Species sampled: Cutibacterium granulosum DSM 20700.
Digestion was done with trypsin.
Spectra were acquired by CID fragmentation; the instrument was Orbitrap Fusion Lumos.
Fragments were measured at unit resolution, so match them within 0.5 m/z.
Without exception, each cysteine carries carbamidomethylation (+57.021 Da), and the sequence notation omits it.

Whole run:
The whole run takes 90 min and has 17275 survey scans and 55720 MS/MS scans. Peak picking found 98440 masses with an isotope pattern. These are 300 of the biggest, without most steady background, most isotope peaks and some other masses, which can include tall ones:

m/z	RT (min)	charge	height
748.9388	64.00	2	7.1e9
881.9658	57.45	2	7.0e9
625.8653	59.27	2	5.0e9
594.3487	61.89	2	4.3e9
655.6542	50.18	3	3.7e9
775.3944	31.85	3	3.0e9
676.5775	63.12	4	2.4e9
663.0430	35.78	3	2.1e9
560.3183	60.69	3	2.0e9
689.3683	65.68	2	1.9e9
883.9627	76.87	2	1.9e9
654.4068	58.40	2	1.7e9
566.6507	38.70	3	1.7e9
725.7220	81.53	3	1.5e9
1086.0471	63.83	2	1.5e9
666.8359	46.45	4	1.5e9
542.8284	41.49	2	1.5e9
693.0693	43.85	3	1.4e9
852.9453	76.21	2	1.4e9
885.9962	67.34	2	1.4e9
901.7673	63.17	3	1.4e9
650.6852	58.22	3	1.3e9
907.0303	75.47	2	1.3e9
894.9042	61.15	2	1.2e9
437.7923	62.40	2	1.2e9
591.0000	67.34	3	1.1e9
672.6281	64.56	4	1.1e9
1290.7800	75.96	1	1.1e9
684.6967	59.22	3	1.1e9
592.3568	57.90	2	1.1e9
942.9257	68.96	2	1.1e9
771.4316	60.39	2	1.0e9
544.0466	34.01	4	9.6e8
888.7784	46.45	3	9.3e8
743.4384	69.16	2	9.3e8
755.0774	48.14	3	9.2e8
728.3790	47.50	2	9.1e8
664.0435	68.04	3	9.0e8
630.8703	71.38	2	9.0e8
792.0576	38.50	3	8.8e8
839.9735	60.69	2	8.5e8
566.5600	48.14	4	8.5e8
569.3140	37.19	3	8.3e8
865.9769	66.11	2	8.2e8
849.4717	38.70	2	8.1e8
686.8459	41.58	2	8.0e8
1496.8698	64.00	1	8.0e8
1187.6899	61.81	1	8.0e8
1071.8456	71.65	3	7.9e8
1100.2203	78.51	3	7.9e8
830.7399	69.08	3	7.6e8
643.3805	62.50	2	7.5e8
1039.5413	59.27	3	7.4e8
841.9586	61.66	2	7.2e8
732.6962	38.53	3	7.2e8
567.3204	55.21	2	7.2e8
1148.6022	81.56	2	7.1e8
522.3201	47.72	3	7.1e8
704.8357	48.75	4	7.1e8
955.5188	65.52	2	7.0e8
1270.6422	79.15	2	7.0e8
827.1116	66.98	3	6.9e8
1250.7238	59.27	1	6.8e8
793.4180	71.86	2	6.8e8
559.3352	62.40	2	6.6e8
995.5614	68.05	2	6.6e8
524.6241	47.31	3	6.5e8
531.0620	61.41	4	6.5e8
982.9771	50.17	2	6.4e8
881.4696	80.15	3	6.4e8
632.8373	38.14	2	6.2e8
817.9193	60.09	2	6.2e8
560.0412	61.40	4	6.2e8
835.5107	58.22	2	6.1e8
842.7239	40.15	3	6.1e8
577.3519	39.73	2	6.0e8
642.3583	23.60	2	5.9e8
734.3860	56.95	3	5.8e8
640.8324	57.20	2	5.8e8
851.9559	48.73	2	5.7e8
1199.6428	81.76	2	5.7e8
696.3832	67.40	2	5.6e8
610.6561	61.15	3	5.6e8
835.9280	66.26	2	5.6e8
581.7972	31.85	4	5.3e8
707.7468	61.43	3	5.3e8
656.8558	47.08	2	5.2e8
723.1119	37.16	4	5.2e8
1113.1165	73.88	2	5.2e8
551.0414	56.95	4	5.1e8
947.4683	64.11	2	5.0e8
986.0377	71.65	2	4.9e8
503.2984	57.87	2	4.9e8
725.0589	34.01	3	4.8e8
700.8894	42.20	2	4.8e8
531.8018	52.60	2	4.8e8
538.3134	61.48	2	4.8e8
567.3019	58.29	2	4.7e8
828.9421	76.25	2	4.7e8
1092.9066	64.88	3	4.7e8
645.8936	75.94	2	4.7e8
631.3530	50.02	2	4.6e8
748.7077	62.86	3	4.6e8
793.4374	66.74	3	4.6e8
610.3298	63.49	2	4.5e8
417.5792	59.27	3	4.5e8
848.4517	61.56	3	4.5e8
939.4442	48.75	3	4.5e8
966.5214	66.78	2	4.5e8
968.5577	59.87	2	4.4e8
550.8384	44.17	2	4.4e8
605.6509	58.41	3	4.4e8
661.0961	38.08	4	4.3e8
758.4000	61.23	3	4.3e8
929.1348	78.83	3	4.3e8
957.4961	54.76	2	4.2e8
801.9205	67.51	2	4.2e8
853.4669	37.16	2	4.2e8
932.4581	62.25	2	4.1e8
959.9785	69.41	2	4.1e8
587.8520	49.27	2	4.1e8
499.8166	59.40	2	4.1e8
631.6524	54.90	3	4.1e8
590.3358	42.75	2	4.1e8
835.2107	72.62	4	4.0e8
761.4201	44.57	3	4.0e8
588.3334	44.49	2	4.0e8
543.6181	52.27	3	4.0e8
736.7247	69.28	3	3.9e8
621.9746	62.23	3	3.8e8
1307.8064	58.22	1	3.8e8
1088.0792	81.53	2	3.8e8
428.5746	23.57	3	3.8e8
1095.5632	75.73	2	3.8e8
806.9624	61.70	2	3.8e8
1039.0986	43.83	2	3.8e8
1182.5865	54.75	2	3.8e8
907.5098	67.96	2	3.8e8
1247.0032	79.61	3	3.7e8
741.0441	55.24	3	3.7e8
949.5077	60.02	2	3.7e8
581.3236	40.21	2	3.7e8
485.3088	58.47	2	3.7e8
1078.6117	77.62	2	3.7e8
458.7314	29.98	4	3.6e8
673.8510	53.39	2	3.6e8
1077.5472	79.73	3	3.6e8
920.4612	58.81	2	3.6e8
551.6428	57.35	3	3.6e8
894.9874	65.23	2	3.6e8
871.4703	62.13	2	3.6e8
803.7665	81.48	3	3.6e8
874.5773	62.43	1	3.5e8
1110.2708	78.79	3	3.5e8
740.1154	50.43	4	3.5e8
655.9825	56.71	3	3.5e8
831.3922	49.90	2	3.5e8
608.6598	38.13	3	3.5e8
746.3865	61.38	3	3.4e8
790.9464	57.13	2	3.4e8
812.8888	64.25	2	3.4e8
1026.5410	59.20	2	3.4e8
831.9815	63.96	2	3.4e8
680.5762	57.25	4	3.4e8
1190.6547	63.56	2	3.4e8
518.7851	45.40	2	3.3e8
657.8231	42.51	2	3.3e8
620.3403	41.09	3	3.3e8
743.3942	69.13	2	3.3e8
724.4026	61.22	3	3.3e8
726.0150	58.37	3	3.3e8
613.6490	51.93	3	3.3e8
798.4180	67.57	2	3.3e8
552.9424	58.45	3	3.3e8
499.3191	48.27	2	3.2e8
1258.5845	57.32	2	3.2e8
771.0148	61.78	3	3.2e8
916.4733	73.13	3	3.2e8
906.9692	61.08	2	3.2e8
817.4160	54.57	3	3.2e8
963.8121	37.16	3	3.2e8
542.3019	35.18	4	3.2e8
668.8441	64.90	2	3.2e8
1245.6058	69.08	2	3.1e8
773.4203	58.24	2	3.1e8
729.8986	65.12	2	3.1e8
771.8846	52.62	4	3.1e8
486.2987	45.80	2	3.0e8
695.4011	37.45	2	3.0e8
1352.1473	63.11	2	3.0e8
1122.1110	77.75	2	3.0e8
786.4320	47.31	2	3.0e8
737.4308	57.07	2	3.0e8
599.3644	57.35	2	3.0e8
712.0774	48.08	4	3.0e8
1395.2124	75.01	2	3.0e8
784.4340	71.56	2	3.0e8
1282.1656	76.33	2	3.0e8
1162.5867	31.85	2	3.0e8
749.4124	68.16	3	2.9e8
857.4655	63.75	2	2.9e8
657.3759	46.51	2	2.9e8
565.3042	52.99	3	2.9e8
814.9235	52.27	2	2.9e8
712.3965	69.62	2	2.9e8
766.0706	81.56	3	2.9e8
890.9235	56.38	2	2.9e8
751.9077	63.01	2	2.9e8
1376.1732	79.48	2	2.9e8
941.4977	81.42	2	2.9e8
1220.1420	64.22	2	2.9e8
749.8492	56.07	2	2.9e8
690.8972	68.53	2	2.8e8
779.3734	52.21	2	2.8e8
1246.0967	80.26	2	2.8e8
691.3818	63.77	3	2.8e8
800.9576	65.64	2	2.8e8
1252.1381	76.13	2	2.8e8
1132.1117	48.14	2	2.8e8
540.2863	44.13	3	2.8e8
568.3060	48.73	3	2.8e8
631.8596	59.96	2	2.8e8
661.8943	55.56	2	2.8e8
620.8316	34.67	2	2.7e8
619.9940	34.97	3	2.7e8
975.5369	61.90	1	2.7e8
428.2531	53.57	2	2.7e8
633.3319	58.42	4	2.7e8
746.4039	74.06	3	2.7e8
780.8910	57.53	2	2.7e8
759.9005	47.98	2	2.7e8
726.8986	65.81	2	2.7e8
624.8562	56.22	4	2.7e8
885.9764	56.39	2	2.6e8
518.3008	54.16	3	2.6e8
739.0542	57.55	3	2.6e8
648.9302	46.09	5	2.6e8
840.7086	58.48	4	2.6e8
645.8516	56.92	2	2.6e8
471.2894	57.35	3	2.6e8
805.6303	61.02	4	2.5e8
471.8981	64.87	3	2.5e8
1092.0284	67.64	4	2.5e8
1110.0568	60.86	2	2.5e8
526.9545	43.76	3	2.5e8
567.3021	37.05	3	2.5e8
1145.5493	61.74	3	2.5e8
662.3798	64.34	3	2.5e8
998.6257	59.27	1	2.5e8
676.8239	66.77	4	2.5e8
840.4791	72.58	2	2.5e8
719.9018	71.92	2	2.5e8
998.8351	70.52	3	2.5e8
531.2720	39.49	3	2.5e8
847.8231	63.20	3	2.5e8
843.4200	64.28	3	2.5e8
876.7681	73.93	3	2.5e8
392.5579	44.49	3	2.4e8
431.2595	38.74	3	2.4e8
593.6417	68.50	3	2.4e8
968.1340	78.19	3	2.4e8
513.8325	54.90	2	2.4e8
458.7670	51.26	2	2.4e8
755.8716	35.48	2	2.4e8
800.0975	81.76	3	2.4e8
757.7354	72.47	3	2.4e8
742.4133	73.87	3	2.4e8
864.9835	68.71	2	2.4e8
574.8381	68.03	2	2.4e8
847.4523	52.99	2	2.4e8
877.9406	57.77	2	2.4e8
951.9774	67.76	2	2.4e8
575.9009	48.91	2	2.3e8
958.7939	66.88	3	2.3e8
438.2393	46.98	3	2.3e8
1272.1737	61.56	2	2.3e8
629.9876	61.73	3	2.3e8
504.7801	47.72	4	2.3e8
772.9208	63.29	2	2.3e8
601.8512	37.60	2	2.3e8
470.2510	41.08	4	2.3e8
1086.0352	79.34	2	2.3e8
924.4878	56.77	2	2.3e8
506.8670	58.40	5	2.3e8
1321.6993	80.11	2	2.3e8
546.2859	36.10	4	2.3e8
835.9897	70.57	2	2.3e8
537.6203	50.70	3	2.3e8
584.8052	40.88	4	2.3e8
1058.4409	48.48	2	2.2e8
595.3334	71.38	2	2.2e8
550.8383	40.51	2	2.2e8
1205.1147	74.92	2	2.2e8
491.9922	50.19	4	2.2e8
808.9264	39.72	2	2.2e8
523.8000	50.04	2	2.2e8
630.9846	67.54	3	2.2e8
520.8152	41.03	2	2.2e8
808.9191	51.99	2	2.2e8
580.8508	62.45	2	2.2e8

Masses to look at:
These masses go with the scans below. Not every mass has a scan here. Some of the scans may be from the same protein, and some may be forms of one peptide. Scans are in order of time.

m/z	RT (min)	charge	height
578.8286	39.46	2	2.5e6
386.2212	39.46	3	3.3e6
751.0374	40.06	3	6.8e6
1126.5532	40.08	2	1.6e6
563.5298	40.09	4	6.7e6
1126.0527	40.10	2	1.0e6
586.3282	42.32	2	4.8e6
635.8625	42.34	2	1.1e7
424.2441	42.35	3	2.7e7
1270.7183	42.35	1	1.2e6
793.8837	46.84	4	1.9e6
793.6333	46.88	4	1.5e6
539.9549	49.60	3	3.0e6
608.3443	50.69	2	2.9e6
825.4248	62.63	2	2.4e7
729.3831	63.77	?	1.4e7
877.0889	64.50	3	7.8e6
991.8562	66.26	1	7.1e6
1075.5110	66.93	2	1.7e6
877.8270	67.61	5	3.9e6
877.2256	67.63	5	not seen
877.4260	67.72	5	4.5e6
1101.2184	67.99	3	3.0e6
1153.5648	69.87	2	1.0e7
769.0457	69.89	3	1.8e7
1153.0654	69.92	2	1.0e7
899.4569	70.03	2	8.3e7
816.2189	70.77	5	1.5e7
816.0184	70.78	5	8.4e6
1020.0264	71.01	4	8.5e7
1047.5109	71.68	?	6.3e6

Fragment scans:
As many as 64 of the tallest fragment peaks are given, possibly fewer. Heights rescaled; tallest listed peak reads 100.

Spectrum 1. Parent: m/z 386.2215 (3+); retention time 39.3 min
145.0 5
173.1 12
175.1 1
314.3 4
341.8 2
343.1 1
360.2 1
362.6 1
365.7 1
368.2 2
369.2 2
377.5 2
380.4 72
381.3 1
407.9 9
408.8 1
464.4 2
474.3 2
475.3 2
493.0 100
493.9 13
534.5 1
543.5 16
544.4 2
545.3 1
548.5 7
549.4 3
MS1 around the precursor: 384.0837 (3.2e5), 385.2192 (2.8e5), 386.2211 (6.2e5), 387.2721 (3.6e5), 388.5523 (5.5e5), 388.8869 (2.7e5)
Top candidate: ATGLPWDLRK
Match confidence: 0.90
From: NADH-quinone oxidoreductase subunit D (nuoD, A0A9X5LUU8)
Peaks accounted for: 145.0 a2; 173.1 b2; 380.4 parent-H2O³⁺; 407.9 y6²⁺; 493.0 y8²⁺; 543.5 y9²⁺

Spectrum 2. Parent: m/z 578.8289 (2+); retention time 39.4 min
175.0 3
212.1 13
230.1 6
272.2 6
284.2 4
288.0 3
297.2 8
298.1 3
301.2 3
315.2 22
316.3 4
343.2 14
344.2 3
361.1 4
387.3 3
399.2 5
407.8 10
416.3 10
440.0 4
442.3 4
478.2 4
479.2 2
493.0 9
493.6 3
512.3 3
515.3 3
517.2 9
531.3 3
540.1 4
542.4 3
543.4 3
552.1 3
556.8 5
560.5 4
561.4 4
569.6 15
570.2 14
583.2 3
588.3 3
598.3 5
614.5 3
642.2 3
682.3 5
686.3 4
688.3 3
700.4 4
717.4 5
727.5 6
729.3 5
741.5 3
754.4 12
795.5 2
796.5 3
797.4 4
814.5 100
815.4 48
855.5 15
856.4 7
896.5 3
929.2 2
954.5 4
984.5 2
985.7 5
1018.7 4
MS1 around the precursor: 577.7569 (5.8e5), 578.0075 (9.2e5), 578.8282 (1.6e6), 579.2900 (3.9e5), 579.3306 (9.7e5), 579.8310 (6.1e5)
Top candidate: ATGLPWDLRK
Match confidence: 0.99
From: NADH-quinone oxidoreductase subunit D (nuoD, A0A9X5LUU8)
Peaks accounted for: 212.1 b3-H2O; 230.1 b3; 315.2 a4; 343.2 b4; 407.8 y6²⁺; 416.3 y3; 493.0 y8²⁺; 531.3 y4; 569.6 parent-H2O²⁺; 700.4 y5-NH3; 717.4 y5; 741.5 b7; 796.5 y6-H2O; 814.5 y6; 815.4 y6+i; 984.5 y8

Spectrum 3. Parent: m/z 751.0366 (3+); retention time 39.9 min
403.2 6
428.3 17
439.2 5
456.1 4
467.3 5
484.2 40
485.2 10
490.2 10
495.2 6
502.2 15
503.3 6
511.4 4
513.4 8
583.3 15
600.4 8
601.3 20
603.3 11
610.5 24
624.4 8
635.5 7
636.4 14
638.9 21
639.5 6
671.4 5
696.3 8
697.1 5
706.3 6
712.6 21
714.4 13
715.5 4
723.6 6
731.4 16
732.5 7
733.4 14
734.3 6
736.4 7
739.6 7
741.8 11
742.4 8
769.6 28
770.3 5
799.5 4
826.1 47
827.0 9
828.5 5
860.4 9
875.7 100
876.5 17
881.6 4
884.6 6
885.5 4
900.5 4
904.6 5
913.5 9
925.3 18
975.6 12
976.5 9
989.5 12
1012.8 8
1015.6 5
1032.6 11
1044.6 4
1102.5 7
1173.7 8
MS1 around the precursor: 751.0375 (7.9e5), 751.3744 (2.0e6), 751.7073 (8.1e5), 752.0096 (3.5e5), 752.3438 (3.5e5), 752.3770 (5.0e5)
Top candidate: GDETVVINFGPTHPSTHGVMR
Match confidence: 0.99
From: NADH-quinone oxidoreductase subunit D (nuoD, A0A9X5LUU8)
Peaks accounted for: 403.2 b4; 484.2 b5-H2O; 485.2 b5-H2O+i; 502.2 b5; 503.3 b5+i; 513.4 y14³⁺; 583.3 b6-H2O; 601.3 b6; 610.5 y11²⁺; 638.9 y12²⁺; 696.3 b7-H2O; 712.6 y13²⁺; 714.4 b7; 715.5 b7+i; 769.6 y14²⁺; 826.1 y15²⁺; 828.5 b8; 875.7 y16²⁺; 884.6 y8; 885.5 y8+i; 925.3 y17²⁺; 975.6 y18²⁺ or b9; 1032.6 b10

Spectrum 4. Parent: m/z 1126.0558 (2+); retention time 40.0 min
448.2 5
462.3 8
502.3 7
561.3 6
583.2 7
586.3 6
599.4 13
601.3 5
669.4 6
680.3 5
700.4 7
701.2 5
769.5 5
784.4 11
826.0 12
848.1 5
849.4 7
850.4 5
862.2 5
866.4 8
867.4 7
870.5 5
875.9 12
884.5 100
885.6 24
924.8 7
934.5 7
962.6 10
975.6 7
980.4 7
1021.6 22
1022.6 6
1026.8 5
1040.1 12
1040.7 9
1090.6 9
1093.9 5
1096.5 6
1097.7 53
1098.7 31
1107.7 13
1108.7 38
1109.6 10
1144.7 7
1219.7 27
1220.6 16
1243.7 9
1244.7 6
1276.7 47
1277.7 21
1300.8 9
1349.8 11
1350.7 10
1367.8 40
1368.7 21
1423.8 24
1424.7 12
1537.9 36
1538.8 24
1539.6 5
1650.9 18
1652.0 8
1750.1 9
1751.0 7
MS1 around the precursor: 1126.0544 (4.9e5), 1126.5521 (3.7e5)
The same neutral mass as scan 3, at another charge and at about the same time. Recurring here: scan 3's b5, b6, y8, y15²⁺ and y16²⁺.
Top candidate: GDETVVINFGPTHPSTHGVMR
Match confidence: 0.99
From: NADH-quinone oxidoreductase subunit D (nuoD, A0A9X5LUU8)
Peaks accounted for: 462.3 y4; 502.3 b5; 583.2 b6-H2O; 599.4 y5; 601.3 b6; 700.4 y6; 826.0 y15²⁺; 875.9 y16²⁺; 884.5 y8; 885.6 y8+i; 1021.6 y9; 1022.6 y9+i; 1040.1 y19²⁺; 1097.7 y20²⁺; 1219.7 y11; 1220.6 y11+i; 1276.7 y12; 1277.7 y12+i; 1349.8 b13-H2O; 1367.8 b13; 1368.7 b13+i; 1423.8 y13; 1424.7 y13+i; 1537.9 y14; 1538.8 y14+i; 1650.9 y15; 1652.0 y15+i; 1750.1 y16; 1751.0 y16+i

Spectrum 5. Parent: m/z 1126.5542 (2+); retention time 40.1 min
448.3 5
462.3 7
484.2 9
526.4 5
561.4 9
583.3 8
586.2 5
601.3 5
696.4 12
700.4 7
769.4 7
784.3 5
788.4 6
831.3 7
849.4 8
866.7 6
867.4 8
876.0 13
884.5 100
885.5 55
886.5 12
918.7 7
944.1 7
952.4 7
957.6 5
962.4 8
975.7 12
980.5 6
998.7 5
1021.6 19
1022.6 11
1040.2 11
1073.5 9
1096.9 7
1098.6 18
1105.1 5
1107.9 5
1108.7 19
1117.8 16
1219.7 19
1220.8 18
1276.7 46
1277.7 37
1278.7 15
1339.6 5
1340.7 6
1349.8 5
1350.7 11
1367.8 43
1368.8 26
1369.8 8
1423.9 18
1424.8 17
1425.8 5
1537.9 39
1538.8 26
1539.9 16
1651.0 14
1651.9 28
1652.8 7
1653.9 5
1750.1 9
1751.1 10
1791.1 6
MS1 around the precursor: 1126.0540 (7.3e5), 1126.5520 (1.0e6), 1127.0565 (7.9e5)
Top candidate: GDETVVINFGPTHPSTHGVMR as its M+1 isotope
Match confidence: 0.99
From: NADH-quinone oxidoreductase subunit D (nuoD, A0A9X5LUU8)
Peaks accounted for: 462.3 y4; 484.2 b5-H2O; 583.3 b6-H2O; 601.3 b6; 696.4 b7-H2O; 700.4 y6; 884.5 y8; 885.5 y8+i; 957.6 b9-H2O; 975.7 b9 or y18²⁺; 1021.6 y9; 1022.6 y9+i; 1040.2 y19²⁺; 1219.7 y11; 1220.8 y11+i; 1276.7 y12; 1277.7 y12+i; 1349.8 b13-H2O; 1350.7 b13-NH3; 1367.8 b13; 1368.8 b13+i; 1423.9 y13; 1424.8 y13+i; 1537.9 y14; 1538.8 y14+i; 1651.0 y15; 1750.1 y16; 1751.1 y16+i

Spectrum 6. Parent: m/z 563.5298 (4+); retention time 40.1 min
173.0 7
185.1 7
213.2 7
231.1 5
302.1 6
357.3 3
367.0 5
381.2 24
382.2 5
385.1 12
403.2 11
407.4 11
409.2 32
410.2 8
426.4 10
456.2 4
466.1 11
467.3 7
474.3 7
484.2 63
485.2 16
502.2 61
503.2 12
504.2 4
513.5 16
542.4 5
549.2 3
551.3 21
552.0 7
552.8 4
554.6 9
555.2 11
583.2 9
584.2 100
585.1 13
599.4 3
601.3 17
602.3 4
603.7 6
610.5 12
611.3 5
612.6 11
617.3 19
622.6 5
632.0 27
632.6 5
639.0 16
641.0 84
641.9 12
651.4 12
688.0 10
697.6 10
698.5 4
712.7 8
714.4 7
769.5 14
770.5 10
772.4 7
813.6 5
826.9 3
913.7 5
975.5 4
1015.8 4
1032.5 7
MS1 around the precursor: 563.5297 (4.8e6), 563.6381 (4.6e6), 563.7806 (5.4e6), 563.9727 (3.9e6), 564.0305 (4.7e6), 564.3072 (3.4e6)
Same neutral mass as scan 3, in a different charge state and at about the same time. The peaks in common include scan 3's b5, b6, b7, b10, y11²⁺, y12²⁺, y14²⁺ and y14³⁺.
Top candidate: GDETVVINFGPTHPSTHGVMR
Match confidence: 0.99
From: NADH-quinone oxidoreductase subunit D (nuoD, A0A9X5LUU8)
Peaks accounted for: 173.0 b2; 302.1 b3; 385.1 b4-H2O; 403.2 b4; 407.4 y11³⁺; 426.4 y12³⁺; 484.2 b5-H2O; 485.2 b5-H2O+i; 502.2 b5; 503.2 b5+i; 513.5 y14³⁺; 551.3 y15³⁺; 583.2 b6-H2O; 584.2 y16³⁺; 599.4 y5; 601.3 b6; 602.3 b6+i; 610.5 y11²⁺; 617.3 y17³⁺; 639.0 y12²⁺; 714.4 b7; 769.5 y14²⁺; 826.9 b16²⁺; 1032.5 b10

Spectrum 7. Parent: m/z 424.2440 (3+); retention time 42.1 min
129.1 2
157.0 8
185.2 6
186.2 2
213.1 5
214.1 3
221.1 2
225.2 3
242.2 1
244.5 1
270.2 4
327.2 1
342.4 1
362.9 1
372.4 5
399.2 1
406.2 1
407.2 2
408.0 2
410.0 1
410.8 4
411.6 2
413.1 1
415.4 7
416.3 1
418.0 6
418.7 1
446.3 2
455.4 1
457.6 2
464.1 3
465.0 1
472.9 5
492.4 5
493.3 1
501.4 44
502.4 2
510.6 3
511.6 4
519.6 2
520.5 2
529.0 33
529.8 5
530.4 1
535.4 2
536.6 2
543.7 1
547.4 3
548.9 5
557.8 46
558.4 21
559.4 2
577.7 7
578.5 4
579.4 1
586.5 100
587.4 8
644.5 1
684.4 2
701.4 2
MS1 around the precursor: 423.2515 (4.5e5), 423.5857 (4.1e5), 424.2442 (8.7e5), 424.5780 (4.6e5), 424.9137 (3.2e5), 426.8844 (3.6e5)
Top candidate: VGIGFLHTGIEK
Match confidence: 0.99
From: NADH-quinone oxidoreductase subunit D (nuoD, A0A9X5LUU8)
Peaks accounted for: 157.0 b2; 270.2 b3; 472.9 y8²⁺; 501.4 y9²⁺; 547.4 y5; 557.8 y10²⁺; 586.5 y11²⁺

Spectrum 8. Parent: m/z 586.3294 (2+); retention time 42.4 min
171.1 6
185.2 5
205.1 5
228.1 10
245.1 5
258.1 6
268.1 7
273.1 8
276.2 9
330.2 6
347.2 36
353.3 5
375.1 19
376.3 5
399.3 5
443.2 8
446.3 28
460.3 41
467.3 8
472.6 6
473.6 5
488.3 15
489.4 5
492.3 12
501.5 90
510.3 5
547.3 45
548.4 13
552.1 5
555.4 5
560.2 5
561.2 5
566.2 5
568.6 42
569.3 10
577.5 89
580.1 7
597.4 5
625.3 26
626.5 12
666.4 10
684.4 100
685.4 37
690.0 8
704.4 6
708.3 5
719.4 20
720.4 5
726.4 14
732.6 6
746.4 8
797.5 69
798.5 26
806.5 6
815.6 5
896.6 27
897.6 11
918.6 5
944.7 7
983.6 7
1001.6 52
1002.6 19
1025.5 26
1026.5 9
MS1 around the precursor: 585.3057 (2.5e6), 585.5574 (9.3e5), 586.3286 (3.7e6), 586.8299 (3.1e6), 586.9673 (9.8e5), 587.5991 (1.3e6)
Relative to scan 7, this peptide measures about 99.07 Da lighter. The two peak together, so the shorter may have broken off the longer in the ion source. Recurring here: scan 7's y5 and y9²⁺. Shifted by that mass: that scan's b3 to 171.1 (b2 here).
Top candidate: GIGFLHTGIEK
Match confidence: 0.99
From: NADH-quinone oxidoreductase subunit D (nuoD, A0A9X5LUU8)
Peaks accounted for: 171.1 b2; 228.1 b3; 258.1 y2-H2O; 276.2 y2; 347.2 a4; 375.1 b4; 376.3 b4+i; 399.3 y7²⁺; 446.3 y4; 488.3 b5; 489.4 b5+i; 492.3 y9-H2O²⁺; 501.5 y9²⁺; 547.3 y5; 548.4 y5+i; 577.5 parent-H2O²⁺; 597.4 a6; 625.3 b6; 626.5 b6+i; 666.4 y6-H2O; 684.4 y6; 685.4 y6+i; 708.3 b7-H2O; 726.4 b7; 797.5 y7; 798.5 y7+i; 896.6 b9; 897.6 b9+i; 983.6 y9-H2O; 1001.6 y9; 1002.6 y9+i; 1025.5 b10; 1026.5 b10+i

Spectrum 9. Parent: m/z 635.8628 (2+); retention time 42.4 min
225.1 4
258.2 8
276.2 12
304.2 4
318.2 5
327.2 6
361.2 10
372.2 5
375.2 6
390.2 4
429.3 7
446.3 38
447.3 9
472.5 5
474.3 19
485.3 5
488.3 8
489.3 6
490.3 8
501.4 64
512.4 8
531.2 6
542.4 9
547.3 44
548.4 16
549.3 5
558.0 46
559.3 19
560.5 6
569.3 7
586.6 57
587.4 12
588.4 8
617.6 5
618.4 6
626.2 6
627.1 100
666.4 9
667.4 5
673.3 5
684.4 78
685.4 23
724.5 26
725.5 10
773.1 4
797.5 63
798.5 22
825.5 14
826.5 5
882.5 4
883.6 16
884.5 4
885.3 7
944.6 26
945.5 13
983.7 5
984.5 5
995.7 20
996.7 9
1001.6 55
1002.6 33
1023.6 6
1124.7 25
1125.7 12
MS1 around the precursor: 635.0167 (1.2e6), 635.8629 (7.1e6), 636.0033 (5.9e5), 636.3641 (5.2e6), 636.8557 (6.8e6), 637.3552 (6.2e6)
The same neutral mass as scan 7, at another charge and at about the same time. Recurring here: that scan's y5, y9²⁺, y10²⁺ and y11²⁺.
Top candidate: VGIGFLHTGIEK
Match confidence: 0.99
From: NADH-quinone oxidoreductase subunit D (nuoD, A0A9X5LUU8)
Peaks accounted for: 258.2 y2-H2O; 276.2 y2; 327.2 b4; 372.2 y3-NH3; 429.3 y4-NH3; 446.3 y4; 447.3 y4+i; 474.3 b5; 501.4 y9²⁺; 547.3 y5; 548.4 y5+i; 558.0 y10²⁺; 569.3 b6-H2O; 586.6 y11²⁺; 627.1 parent-H2O²⁺; 666.4 y6-H2O; 684.4 y6; 685.4 y6+i; 724.5 b7; 725.5 b7+i; 797.5 y7; 798.5 y7+i; 825.5 b8; 826.5 b8+i; 882.5 b9; 944.6 y8; 945.5 y8+i; 983.7 y9-H2O; 984.5 y9-NH3; 995.7 b10; 996.7 b10+i; 1001.6 y9; 1002.6 y9+i; 1124.7 b11; 1125.7 b11+i

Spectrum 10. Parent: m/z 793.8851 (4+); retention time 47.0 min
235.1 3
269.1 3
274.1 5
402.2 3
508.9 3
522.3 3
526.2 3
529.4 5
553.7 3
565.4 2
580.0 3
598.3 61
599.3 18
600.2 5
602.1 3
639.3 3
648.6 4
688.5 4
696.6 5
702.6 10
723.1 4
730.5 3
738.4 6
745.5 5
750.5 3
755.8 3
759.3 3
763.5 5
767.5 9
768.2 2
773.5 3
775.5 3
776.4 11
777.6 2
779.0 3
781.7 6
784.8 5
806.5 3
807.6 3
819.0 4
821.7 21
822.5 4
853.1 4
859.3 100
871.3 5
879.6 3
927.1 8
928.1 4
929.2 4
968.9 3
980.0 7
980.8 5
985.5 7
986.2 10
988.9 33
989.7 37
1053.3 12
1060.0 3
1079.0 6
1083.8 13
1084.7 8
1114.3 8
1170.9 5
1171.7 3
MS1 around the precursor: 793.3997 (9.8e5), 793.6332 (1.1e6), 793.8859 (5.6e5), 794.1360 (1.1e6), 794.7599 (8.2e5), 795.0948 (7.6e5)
Top candidate: HMVDDPHIAWPAELAIGPDGQGNSHEHIK as its M+1 isotope
Match confidence: 0.85
Lower-ranked matches: anything else (0.15)
From: NADH-quinone oxidoreductase subunit D (nuoD, A0A9X5LUU8)
Peaks accounted for: 269.1 b2; 526.2 y4; 598.3 b5; 599.3 b5+i; 702.6 b20-H2O³⁺; 927.1 b17²⁺ or b8-H2O; 985.5 y19²⁺; 1053.3 b20-H2O²⁺

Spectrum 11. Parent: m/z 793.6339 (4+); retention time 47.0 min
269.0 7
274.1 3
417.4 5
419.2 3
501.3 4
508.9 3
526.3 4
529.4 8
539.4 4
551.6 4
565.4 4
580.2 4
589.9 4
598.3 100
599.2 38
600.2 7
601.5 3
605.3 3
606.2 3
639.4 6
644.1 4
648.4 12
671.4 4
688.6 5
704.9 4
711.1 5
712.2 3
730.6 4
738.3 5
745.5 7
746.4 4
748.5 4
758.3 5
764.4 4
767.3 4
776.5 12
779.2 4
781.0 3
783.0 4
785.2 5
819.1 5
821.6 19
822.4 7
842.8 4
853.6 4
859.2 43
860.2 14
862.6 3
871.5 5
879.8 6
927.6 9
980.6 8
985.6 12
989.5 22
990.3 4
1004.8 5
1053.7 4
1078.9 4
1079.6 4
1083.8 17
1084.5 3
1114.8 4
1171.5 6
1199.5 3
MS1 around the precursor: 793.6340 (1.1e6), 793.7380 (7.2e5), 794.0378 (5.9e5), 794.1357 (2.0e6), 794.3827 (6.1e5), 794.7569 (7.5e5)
Top candidate: HMVDDPHIAWPAELAIGPDGQGNSHEHIK
Match confidence: 0.75
Lower-ranked matches: anything else (0.25)
From: NADH-quinone oxidoreductase subunit D (nuoD, A0A9X5LUU8), if the peptide is right
Peaks accounted for: 269.0 b2; 526.3 y4; 580.2 b5-H2O; 598.3 b5; 599.2 b5+i; 859.2 y24³⁺; 927.6 b17²⁺; 985.6 y19²⁺

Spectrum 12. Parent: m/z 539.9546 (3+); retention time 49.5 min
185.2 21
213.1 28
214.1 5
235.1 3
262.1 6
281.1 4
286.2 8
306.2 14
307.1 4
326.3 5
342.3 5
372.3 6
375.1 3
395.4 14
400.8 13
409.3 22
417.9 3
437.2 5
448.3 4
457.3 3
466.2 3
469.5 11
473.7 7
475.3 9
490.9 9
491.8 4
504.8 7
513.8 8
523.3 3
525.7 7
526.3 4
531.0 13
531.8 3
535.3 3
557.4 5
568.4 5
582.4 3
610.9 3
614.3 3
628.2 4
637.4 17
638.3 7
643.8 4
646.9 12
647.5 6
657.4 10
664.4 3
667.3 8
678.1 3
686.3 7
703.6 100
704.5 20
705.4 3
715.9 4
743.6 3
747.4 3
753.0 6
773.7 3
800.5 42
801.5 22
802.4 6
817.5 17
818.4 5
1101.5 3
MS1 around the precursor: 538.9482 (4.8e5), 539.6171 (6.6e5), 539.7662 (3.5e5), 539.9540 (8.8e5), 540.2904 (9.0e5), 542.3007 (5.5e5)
Top candidate: LVIELDGETVKDMR
Match confidence: 0.85
Lower-ranked matches: anything else (0.15)
From: NADH-quinone oxidoreductase subunit D (nuoD, A0A9X5LUU8)
Peaks accounted for: 185.2 a2; 213.1 b2; 306.2 y2; 326.3 b3; 437.2 b4-H2O; 469.5 y12³⁺; 535.3 b10²⁺; 568.4 b5; 582.4 y10²⁺; 646.9 y11²⁺; 703.6 y12²⁺; 753.0 y13²⁺

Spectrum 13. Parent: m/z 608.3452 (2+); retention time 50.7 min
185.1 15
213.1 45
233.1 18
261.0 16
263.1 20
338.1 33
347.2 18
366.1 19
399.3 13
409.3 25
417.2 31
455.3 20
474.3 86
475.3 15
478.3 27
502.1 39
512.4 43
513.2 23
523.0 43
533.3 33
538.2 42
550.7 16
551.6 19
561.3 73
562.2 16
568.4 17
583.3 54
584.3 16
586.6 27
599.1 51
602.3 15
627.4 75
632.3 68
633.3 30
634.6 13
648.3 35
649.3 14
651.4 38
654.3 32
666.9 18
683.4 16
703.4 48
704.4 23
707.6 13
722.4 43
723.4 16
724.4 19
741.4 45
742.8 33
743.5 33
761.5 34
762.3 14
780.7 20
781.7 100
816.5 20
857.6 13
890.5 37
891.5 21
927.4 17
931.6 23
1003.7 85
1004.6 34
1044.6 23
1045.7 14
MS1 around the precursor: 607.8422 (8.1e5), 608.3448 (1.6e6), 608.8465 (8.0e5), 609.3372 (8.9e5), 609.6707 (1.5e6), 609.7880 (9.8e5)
Top candidate: LVIELDGETVK
Match confidence: 0.98
From: NADH-quinone oxidoreductase subunit D (nuoD, A0A9X5LUU8)
Peaks accounted for: 185.1 a2; 213.1 b2; 347.2 y3; 455.3 b4; 533.3 y5; 568.4 b5; 599.1 parent-H2O²⁺; 648.3 y6; 649.3 y6+i; 683.4 b6; 722.4 b7-H2O; 723.4 b7-H2O+i; 761.5 y7; 762.3 y7+i; 890.5 y8; 891.5 y8+i; 1003.7 y9; 1004.6 y9+i

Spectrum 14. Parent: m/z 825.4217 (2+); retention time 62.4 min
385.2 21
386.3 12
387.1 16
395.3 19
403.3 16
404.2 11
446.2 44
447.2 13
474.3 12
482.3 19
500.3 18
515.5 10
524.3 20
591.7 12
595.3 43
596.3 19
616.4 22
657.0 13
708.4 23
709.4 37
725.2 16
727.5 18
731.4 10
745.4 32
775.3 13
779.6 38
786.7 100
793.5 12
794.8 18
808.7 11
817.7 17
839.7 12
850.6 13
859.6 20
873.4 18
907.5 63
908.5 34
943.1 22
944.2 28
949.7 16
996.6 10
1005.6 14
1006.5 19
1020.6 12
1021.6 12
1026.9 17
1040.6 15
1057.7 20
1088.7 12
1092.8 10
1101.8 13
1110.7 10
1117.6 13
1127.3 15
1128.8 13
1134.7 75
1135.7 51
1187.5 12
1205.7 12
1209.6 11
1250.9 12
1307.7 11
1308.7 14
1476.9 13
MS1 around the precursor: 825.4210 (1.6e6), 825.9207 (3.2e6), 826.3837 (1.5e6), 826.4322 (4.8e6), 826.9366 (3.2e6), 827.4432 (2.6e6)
Top candidate: EICLEFNQAVTGLR
Match confidence: 0.70
Lower-ranked matches: anything else (0.30)
From: NADH-quinone oxidoreductase subunit D (nuoD, A0A9X5LUU8), if the peptide is right
Peaks accounted for: 385.2 b3-H2O; 403.3 b3; 446.2 y4; 447.2 y4+i; 616.4 y6; 727.5 y7-NH3; 1005.6 y9; 1117.6 y10-NH3; 1134.7 y10; 1135.7 y10+i; 1187.5 b10-NH3

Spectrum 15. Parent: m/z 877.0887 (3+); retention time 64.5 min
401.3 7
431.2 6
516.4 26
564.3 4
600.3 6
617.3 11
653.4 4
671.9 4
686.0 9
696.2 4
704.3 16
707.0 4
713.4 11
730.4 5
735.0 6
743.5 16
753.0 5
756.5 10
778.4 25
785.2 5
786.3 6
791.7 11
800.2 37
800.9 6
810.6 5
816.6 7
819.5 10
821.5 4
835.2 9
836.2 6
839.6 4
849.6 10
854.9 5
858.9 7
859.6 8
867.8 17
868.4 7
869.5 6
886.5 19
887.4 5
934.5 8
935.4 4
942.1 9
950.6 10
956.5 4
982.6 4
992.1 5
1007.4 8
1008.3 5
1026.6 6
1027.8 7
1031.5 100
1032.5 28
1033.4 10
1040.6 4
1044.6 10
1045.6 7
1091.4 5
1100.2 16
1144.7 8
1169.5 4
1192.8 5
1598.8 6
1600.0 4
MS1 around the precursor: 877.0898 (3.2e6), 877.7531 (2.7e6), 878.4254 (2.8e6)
Top candidate: MNNAWIRPGGTATDLPDN(+0.98)GMDLLR
Match confidence: 0.98
From: NADH-quinone oxidoreductase subunit D (nuoD, A0A9X5LUU8)
Peaks accounted for: 401.3 y3; 431.2 b4; 516.4 y4; 617.3 b5; 686.0 b13²⁺; 704.3 y6; 713.4 b6-NH3; 730.4 b6; 743.5 b14²⁺; 800.2 b15²⁺; 819.5 y7; 839.6 b16-H2O²⁺; 868.4 b7-H2O; 886.5 b7; 887.4 b7+i; 934.5 y8; 935.4 y8+i; 950.6 y18²⁺; 992.1 b19²⁺; 1007.4 y19²⁺; 1031.5 y9; 1032.5 y9+i; 1040.6 b9; 1100.2 y20²⁺; 1144.7 y10; 1192.8 y22²⁺; 1598.8 b15; 1600.0 b15+i

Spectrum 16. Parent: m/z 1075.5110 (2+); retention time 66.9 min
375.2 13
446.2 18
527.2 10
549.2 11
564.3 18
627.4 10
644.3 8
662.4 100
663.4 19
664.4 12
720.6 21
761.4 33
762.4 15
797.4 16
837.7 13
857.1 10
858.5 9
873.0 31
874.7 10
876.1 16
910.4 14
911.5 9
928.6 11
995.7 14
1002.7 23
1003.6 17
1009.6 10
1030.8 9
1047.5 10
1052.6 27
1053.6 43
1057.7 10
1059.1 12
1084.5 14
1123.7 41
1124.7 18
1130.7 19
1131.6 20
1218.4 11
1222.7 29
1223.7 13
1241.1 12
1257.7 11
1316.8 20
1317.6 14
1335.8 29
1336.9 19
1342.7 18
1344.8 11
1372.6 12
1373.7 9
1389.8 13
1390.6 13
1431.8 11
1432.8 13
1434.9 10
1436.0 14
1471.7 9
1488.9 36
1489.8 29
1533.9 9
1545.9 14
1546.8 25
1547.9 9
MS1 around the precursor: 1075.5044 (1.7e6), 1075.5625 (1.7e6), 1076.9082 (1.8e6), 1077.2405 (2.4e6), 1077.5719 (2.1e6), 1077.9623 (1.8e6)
Top candidate: EYLAQGGDWQQIVSEAAER
Match confidence: 0.99
From: NADH-quinone oxidoreductase subunit D (nuoD, A0A9X5LUU8)
Peaks accounted for: 375.2 y3; 446.2 y4; 644.3 b6-H2O or y6-H2O; 662.4 y6 or b6; 761.4 y7; 762.4 y7+i; 837.7 y15²⁺; 873.0 y16²⁺; 1002.7 y9; 1003.6 y9+i; 1130.7 y10; 1131.6 b10-NH3; 1316.8 y11; 1389.8 b12; 1390.6 b12+i; 1431.8 y12; 1432.8 y12+i; 1471.7 b13-NH3 or y13-NH3; 1488.9 y13; 1489.8 y13+i; 1545.9 y14

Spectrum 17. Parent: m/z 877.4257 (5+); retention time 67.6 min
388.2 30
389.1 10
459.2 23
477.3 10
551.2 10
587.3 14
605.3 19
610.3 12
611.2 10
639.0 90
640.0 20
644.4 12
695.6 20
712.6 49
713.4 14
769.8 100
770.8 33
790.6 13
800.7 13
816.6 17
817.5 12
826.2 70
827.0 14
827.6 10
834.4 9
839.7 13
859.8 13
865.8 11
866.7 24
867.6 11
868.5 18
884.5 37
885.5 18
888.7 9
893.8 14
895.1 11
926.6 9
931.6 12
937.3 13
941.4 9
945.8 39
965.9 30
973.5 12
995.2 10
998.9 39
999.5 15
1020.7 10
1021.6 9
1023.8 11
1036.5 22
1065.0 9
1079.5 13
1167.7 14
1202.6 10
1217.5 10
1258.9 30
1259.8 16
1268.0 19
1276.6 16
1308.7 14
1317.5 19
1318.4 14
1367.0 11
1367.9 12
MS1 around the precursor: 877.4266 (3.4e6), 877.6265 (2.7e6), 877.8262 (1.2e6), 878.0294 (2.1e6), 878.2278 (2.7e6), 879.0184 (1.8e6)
Top candidate: EYLAQGGDWQQIVSEAAERGDETVVINFGPTHPSTHGVMR as its M+1 isotope
Match confidence: 0.40
Lower-ranked matches: EYLAQGGDWQ(+0.98)QIVSEAAERGDETVVINFGPTHPSTHGVMR (0.20); EYLAQGGDWQQ(+0.98)IVSEAAERGDETVVINFGPTHPSTHGVMR (0.15); EYLAQGGDWQQIVSEAAERGDETVVIN(+0.98)FGPTHPSTHGVMR (0.10); anything else (0.15)
From: NADH-quinone oxidoreductase subunit D (nuoD, A0A9X5LUU8), if the peptide is right
Peaks accounted for (top candidate): 388.2 b3-H2O or y3-NH3; 459.2 b4-H2O; 477.3 b4; 587.3 b5-H2O; 605.3 b5; 639.0 y12²⁺ or b11²⁺; 644.4 b6-H2O; 712.6 y13²⁺; 769.8 y14²⁺; 826.2 y15²⁺; 834.4 b8; 884.5 y8; 885.5 y8+i; 998.9 y28³⁺; 1020.7 b9; 1202.6 y11-NH3; 1217.5 b22²⁺; 1276.6 y12 or b11; 1317.5 b24²⁺; 1367.0 b25²⁺

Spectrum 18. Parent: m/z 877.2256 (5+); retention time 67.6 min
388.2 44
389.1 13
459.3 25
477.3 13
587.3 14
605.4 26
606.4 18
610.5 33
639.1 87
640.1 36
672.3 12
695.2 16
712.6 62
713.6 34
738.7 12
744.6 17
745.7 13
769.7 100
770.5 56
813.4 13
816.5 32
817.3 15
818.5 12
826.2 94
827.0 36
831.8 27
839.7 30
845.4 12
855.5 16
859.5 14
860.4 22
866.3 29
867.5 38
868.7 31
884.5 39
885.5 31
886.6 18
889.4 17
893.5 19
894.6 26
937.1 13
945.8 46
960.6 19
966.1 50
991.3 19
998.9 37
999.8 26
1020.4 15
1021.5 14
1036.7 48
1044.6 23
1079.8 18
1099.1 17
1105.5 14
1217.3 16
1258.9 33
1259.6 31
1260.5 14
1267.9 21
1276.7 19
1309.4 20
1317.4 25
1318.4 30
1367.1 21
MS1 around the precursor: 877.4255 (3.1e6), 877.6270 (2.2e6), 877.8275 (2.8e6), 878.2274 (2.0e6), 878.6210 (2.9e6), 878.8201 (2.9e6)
Compared with scan 3, the neutral mass is about 2131.00 Da heavier. The peaks in common include that scan's y8, y11²⁺, y13²⁺ and y15²⁺.
Top candidate: EYLAQGGDWQQIVSEAAERGDETVVINFGPTHPSTHGVMR
Match confidence: 0.90
From: NADH-quinone oxidoreductase subunit D (nuoD, A0A9X5LUU8)
Peaks accounted for: 388.2 b3-H2O or y3-NH3; 459.3 b4-H2O; 477.3 b4; 587.3 b5-H2O; 605.4 b5; 610.5 y11²⁺; 639.1 y12²⁺ or b11²⁺; 712.6 y13²⁺; 826.2 y15²⁺; 884.5 y8; 998.9 y28³⁺; 1020.4 b9; 1105.5 y10-NH3; 1217.3 b22²⁺; 1267.9 b23²⁺; 1276.7 y12 or b11; 1317.4 b24²⁺; 1367.1 b25²⁺

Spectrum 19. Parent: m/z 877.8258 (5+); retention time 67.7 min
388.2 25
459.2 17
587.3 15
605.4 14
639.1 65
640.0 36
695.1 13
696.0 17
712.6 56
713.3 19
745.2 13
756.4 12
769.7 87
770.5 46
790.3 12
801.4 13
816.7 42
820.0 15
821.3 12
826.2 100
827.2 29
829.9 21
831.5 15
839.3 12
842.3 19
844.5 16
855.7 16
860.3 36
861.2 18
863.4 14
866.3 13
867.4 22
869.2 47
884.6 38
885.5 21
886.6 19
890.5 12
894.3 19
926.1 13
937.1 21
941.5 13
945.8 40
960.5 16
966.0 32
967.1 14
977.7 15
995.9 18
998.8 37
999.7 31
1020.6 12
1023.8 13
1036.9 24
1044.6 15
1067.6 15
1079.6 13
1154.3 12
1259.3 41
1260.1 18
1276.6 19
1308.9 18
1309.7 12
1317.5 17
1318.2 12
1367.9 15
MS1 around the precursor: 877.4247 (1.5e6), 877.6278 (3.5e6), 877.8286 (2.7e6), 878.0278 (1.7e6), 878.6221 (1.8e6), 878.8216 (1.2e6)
Top candidate: EYLAQGGDWQQIVSEAAERGDETVVIN(+0.98)FGPTHPSTHGVMR as its M+2 isotope
Match confidence: 0.35
Lower-ranked matches: EYLAQGGDWQQIVSEAAERGDETVVINFGPTHPSTHGVMR as its M+3 isotope (0.35); EYLAQGGDWQ(+0.98)QIVSEAAERGDETVVINFGPTHPSTHGVMR as its M+2 isotope (0.10); EYLAQGGDWQQ(+0.98)IVSEAAERGDETVVINFGPTHPSTHGVMR as its M+2 isotope (0.10)
From: NADH-quinone oxidoreductase subunit D (nuoD, A0A9X5LUU8)
Peaks accounted for (top candidate): 388.2 b3-H2O or y3-NH3; 459.2 b4-H2O; 587.3 b5-H2O; 605.4 b5; 639.1 y12²⁺ or b11²⁺; 712.6 y13²⁺; 884.6 y8; 885.5 y8+i; 937.1 y26³⁺; 966.0 y27³⁺; 1020.6 b9; 1079.6 y30³⁺; 1276.6 y12 or b11; 1317.5 b24²⁺

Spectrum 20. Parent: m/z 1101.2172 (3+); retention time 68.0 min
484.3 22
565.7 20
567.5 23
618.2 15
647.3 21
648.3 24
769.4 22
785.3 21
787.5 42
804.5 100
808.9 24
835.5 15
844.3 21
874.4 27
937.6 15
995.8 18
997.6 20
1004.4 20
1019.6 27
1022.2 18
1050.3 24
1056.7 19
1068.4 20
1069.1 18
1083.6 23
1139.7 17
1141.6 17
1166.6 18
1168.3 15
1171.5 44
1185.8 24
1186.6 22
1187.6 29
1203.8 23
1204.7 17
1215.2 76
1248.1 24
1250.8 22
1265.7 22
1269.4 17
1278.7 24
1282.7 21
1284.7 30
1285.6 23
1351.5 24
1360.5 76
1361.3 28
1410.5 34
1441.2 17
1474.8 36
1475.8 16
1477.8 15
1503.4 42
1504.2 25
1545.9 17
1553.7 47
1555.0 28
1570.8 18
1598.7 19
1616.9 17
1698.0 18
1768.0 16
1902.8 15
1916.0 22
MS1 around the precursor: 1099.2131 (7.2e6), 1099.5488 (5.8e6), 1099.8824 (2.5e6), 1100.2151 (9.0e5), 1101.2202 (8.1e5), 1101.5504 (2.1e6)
Top candidate: VPTGEVYQSIEGVAGELGCHLVSDGGVRPYR
Match confidence: 0.90
From: NADH-quinone oxidoreductase subunit D (nuoD, A0A9X5LUU8)
Peaks accounted for: 484.3 b5; 804.5 y7; 808.9 b16²⁺; 874.4 b8; 1050.3 y20²⁺; 1068.4 y30³⁺; 1139.7 b22-H2O²⁺; 1171.5 y22²⁺; 1203.8 b11; 1204.7 b11+i; 1360.5 y25²⁺; 1553.7 y29²⁺; 1616.9 b16

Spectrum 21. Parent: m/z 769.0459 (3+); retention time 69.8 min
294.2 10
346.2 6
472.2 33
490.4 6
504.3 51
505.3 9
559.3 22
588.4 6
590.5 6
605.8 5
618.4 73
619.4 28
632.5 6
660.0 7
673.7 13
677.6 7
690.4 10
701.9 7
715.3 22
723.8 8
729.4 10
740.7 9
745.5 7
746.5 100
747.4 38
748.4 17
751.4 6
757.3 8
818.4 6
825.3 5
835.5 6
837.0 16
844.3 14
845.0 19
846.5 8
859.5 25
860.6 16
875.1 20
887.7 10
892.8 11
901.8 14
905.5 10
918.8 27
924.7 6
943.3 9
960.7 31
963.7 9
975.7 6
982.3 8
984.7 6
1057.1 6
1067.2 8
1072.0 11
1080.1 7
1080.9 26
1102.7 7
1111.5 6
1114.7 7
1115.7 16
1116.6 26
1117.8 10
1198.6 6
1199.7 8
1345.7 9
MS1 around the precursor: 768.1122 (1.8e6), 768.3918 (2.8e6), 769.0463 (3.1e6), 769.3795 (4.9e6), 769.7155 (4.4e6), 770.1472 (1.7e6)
Top candidate: MEDNLHELSEFTLQNPIFK
Match confidence: 0.99
From: NADH-quinone oxidoreductase subunit D (nuoD, A0A9X5LUU8)
Peaks accounted for: 294.2 y2; 472.2 b4-H2O; 504.3 y4; 505.3 y4+i; 618.4 y5; 619.4 y5+i; 673.7 b11²⁺; 715.3 b12-NH3²⁺ or b12-H2O²⁺; 723.8 b12²⁺; 729.4 y6-NH3; 746.5 y6; 747.4 y6+i; 835.5 b14-H2O²⁺; 844.3 b14²⁺; 859.5 y7; 860.6 y7+i; 901.8 b15²⁺; 960.7 y8; 1080.1 b18²⁺; 1198.6 b10; 1345.7 b11

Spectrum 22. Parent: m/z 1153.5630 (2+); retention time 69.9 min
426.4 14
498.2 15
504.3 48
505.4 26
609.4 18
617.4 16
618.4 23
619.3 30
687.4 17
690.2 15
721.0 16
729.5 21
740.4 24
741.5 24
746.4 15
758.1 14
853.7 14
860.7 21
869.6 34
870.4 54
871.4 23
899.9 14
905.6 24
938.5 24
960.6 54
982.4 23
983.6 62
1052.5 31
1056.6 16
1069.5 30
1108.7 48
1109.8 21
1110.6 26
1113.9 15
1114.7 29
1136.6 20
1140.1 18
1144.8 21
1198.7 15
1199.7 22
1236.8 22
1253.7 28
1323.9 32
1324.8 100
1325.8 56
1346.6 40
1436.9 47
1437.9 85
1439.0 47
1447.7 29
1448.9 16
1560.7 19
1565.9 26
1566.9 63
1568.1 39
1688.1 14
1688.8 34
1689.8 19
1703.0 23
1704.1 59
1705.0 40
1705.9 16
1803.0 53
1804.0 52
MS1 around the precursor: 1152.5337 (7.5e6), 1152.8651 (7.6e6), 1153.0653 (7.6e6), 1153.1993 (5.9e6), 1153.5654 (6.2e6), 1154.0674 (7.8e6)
Against scan 21, this peptide measures about 1.00 Da heavier. The peaks in common include that scan's y4, y5, y6 and y8.
Top candidate: MEDN(+0.98)LHELSEFTLQNPIFK
Match confidence: 0.85
Lower-ranked matches: anything else (0.15)
From: NADH-quinone oxidoreductase subunit D (nuoD, A0A9X5LUU8)
Peaks accounted for: 504.3 y4; 618.4 y5; 729.5 y6-NH3; 741.5 b6; 746.4 y6; 870.4 b7; 871.4 b7+i; 960.6 y8; 983.6 b8; 1052.5 b9-H2O; 1144.8 parent-H2O²⁺; 1199.7 b10; 1236.8 y10; 1323.9 y11; 1346.6 b11; 1436.9 y12; 1447.7 b12; 1560.7 b13; 1565.9 y13; 1688.8 b14; 1689.8 b14+i; 1703.0 y14; 1803.0 b15; 1804.0 b15+i

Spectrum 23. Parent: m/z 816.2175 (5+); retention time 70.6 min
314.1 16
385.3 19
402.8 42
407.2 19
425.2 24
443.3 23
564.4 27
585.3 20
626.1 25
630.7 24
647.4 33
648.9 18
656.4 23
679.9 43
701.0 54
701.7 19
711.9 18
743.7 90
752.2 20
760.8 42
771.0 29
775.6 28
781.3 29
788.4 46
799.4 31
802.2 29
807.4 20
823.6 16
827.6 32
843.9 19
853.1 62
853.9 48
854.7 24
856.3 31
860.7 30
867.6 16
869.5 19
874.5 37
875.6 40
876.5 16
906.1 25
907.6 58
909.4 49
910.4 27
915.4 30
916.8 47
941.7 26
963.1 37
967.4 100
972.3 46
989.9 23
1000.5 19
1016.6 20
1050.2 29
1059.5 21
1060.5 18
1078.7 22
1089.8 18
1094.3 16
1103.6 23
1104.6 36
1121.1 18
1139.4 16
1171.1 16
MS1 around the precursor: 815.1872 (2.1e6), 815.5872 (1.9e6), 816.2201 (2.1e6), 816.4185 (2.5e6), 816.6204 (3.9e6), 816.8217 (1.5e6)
Top candidate: VITEGFKVPTGEVYQSIEGVAGELGCHLVSDGGVRPYR as its M+1 isotope
Match confidence: 0.75
Lower-ranked matches: VITEGFKVPTGEVYQ(+0.98)SIEGVAGELGCHLVSDGGVRPYR (0.15)
From: NADH-quinone oxidoreductase subunit D (nuoD, A0A9X5LUU8)
Peaks accounted for (top candidate): 314.1 b3; 402.8 y7²⁺; 425.2 b4-H2O; 443.3 b4; 647.4 b6; 743.7 y21³⁺; 781.3 y22³⁺; 853.1 y24³⁺; 874.5 b8; 1050.2 y20²⁺; 1094.3 b21-H2O²⁺; 1171.1 y22²⁺

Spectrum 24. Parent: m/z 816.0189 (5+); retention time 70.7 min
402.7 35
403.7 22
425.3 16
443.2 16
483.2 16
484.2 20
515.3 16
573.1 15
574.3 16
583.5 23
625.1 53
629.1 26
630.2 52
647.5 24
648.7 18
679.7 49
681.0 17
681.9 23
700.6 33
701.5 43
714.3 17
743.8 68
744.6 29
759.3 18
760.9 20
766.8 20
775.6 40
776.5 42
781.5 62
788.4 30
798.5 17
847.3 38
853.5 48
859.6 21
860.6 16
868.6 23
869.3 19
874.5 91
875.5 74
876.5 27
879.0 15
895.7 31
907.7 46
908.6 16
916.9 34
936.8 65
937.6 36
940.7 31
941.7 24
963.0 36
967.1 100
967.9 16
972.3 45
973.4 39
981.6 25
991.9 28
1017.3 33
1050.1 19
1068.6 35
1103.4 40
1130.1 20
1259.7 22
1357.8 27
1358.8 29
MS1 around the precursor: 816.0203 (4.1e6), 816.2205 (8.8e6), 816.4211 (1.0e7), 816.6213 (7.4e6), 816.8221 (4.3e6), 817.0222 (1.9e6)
Top candidate: VITEGFKVPTGEVYQSIEGVAGELGCHLVSDGGVRPYR
Match confidence: 0.90
From: NADH-quinone oxidoreductase subunit D (nuoD, A0A9X5LUU8)
Peaks accounted for: 402.7 y7²⁺; 425.3 b4-H2O; 443.2 b4; 574.3 y4-NH3; 630.2 b12²⁺; 647.5 b6; 679.7 b13²⁺; 700.6 y20³⁺; 760.9 b14²⁺; 775.6 b7; 868.6 b16²⁺; 874.5 b8; 1050.1 y20²⁺; 1068.6 y30³⁺; 1103.4 b21²⁺; 1357.8 b13; 1358.8 b13+i

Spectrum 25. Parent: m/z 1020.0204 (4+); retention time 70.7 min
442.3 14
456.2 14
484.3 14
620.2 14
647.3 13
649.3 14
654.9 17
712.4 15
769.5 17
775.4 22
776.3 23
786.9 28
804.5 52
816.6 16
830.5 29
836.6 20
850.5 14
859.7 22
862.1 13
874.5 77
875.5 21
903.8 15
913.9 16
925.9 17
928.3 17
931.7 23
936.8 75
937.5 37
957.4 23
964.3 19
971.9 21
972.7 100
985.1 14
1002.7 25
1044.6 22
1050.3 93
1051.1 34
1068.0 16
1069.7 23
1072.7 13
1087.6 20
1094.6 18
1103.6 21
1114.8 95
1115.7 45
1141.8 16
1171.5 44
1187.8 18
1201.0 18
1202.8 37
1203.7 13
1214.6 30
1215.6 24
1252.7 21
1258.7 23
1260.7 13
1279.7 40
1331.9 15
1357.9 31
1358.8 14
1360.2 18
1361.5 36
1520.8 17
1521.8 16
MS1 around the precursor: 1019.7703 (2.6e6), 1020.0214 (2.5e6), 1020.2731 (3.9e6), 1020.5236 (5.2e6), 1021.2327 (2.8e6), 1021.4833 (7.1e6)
Top candidate: VITEGFKVPTGEVYQSIEGVAGELGCHLVSDGGVRPYR as its M+1 isotope
Match confidence: 0.85
Lower-ranked matches: anything else (0.15)
From: NADH-quinone oxidoreductase subunit D (nuoD, A0A9X5LUU8)
Peaks accounted for: 647.3 b6; 775.4 b7; 786.9 y14²⁺; 804.5 y7; 874.5 b8; 875.5 b8+i; 936.8 y17²⁺; 1044.6 a10; 1050.3 y20²⁺; 1072.7 b10; 1087.6 y10-H2O; 1114.8 y21²⁺; 1171.5 y22²⁺; 1214.6 y23²⁺; 1252.7 b24²⁺; 1258.7 b12; 1357.9 b13; 1358.8 b13+i; 1360.2 y25²⁺; 1361.5 b26²⁺; 1520.8 b14; 1521.8 b14+i

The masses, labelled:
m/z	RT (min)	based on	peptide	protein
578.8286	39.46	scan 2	ATGLPWDLRK	nuoD
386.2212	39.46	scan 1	ATGLPWDLRK	nuoD
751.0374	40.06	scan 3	GDETVVINFGPTHPSTHGVMR	nuoD
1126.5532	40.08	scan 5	GDETVVINFGPTHPSTHGVMR as its M+1 isotope	nuoD
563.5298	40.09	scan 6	GDETVVINFGPTHPSTHGVMR	nuoD
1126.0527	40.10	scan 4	GDETVVINFGPTHPSTHGVMR	nuoD
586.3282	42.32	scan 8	GIGFLHTGIEK	nuoD
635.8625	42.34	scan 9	VGIGFLHTGIEK	nuoD
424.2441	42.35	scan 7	VGIGFLHTGIEK	nuoD
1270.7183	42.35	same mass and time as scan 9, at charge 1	VGIGFLHTGIEK	nuoD
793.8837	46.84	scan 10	HMVDDPHIAWPAELAIGPDGQGNSHEHIK as its M+1 isotope	nuoD
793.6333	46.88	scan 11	HMVDDPHIAWPAELAIGPDGQGNSHEHIK (uncertain)	nuoD, if the peptide is right
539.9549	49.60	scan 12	LVIELDGETVKDMR	nuoD
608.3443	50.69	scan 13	LVIELDGETVK	nuoD
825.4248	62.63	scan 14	EICLEFNQAVTGLR (uncertain)	nuoD, if the peptide is right
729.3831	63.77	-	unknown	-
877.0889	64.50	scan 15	MNNAWIRPGGTATDLPDN(+0.98)GMDLLR	nuoD
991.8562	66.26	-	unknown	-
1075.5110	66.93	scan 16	EYLAQGGDWQQIVSEAAER	nuoD
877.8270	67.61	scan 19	EYLAQGGDWQQIVSEAAERGDETVVIN(+0.98)FGPTHPSTHGVMR as its M+2 isotope (uncertain)	nuoD
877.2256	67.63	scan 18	EYLAQGGDWQQIVSEAAERGDETVVINFGPTHPSTHGVMR	nuoD
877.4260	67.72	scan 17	EYLAQGGDWQQIVSEAAERGDETVVINFGPTHPSTHGVMR as its M+1 isotope (only a guess)	nuoD, if the peptide is right
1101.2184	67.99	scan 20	VPTGEVYQSIEGVAGELGCHLVSDGGVRPYR	nuoD
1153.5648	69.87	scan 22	MEDN(+0.98)LHELSEFTLQNPIFK	nuoD
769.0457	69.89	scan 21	MEDNLHELSEFTLQNPIFK	nuoD
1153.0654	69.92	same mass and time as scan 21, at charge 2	MEDNLHELSEFTLQNPIFK	nuoD
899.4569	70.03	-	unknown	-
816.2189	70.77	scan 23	VITEGFKVPTGEVYQSIEGVAGELGCHLVSDGGVRPYR as its M+1 isotope (uncertain)	nuoD
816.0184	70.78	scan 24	VITEGFKVPTGEVYQSIEGVAGELGCHLVSDGGVRPYR	nuoD
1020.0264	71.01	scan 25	VITEGFKVPTGEVYQSIEGVAGELGCHLVSDGGVRPYR as its M+1 isotope	nuoD
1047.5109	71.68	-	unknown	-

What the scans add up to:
- Scans 1, 2, 3, 4, 5, 6, 7, 8, 9, 10, 12, 13, 15, 16, 18, 19, 20, 21, 22, 23, 24 and 25: 13 peptides of NADH-quinone oxidoreductase subunit D (nuoD, A0A9X5LUU8). These scans cover residues 9-74, 176-199, 205-223, 249-258, 313-341 and 357-394 of its 436 residues. Scans 11, 14 and 17 may belong here too.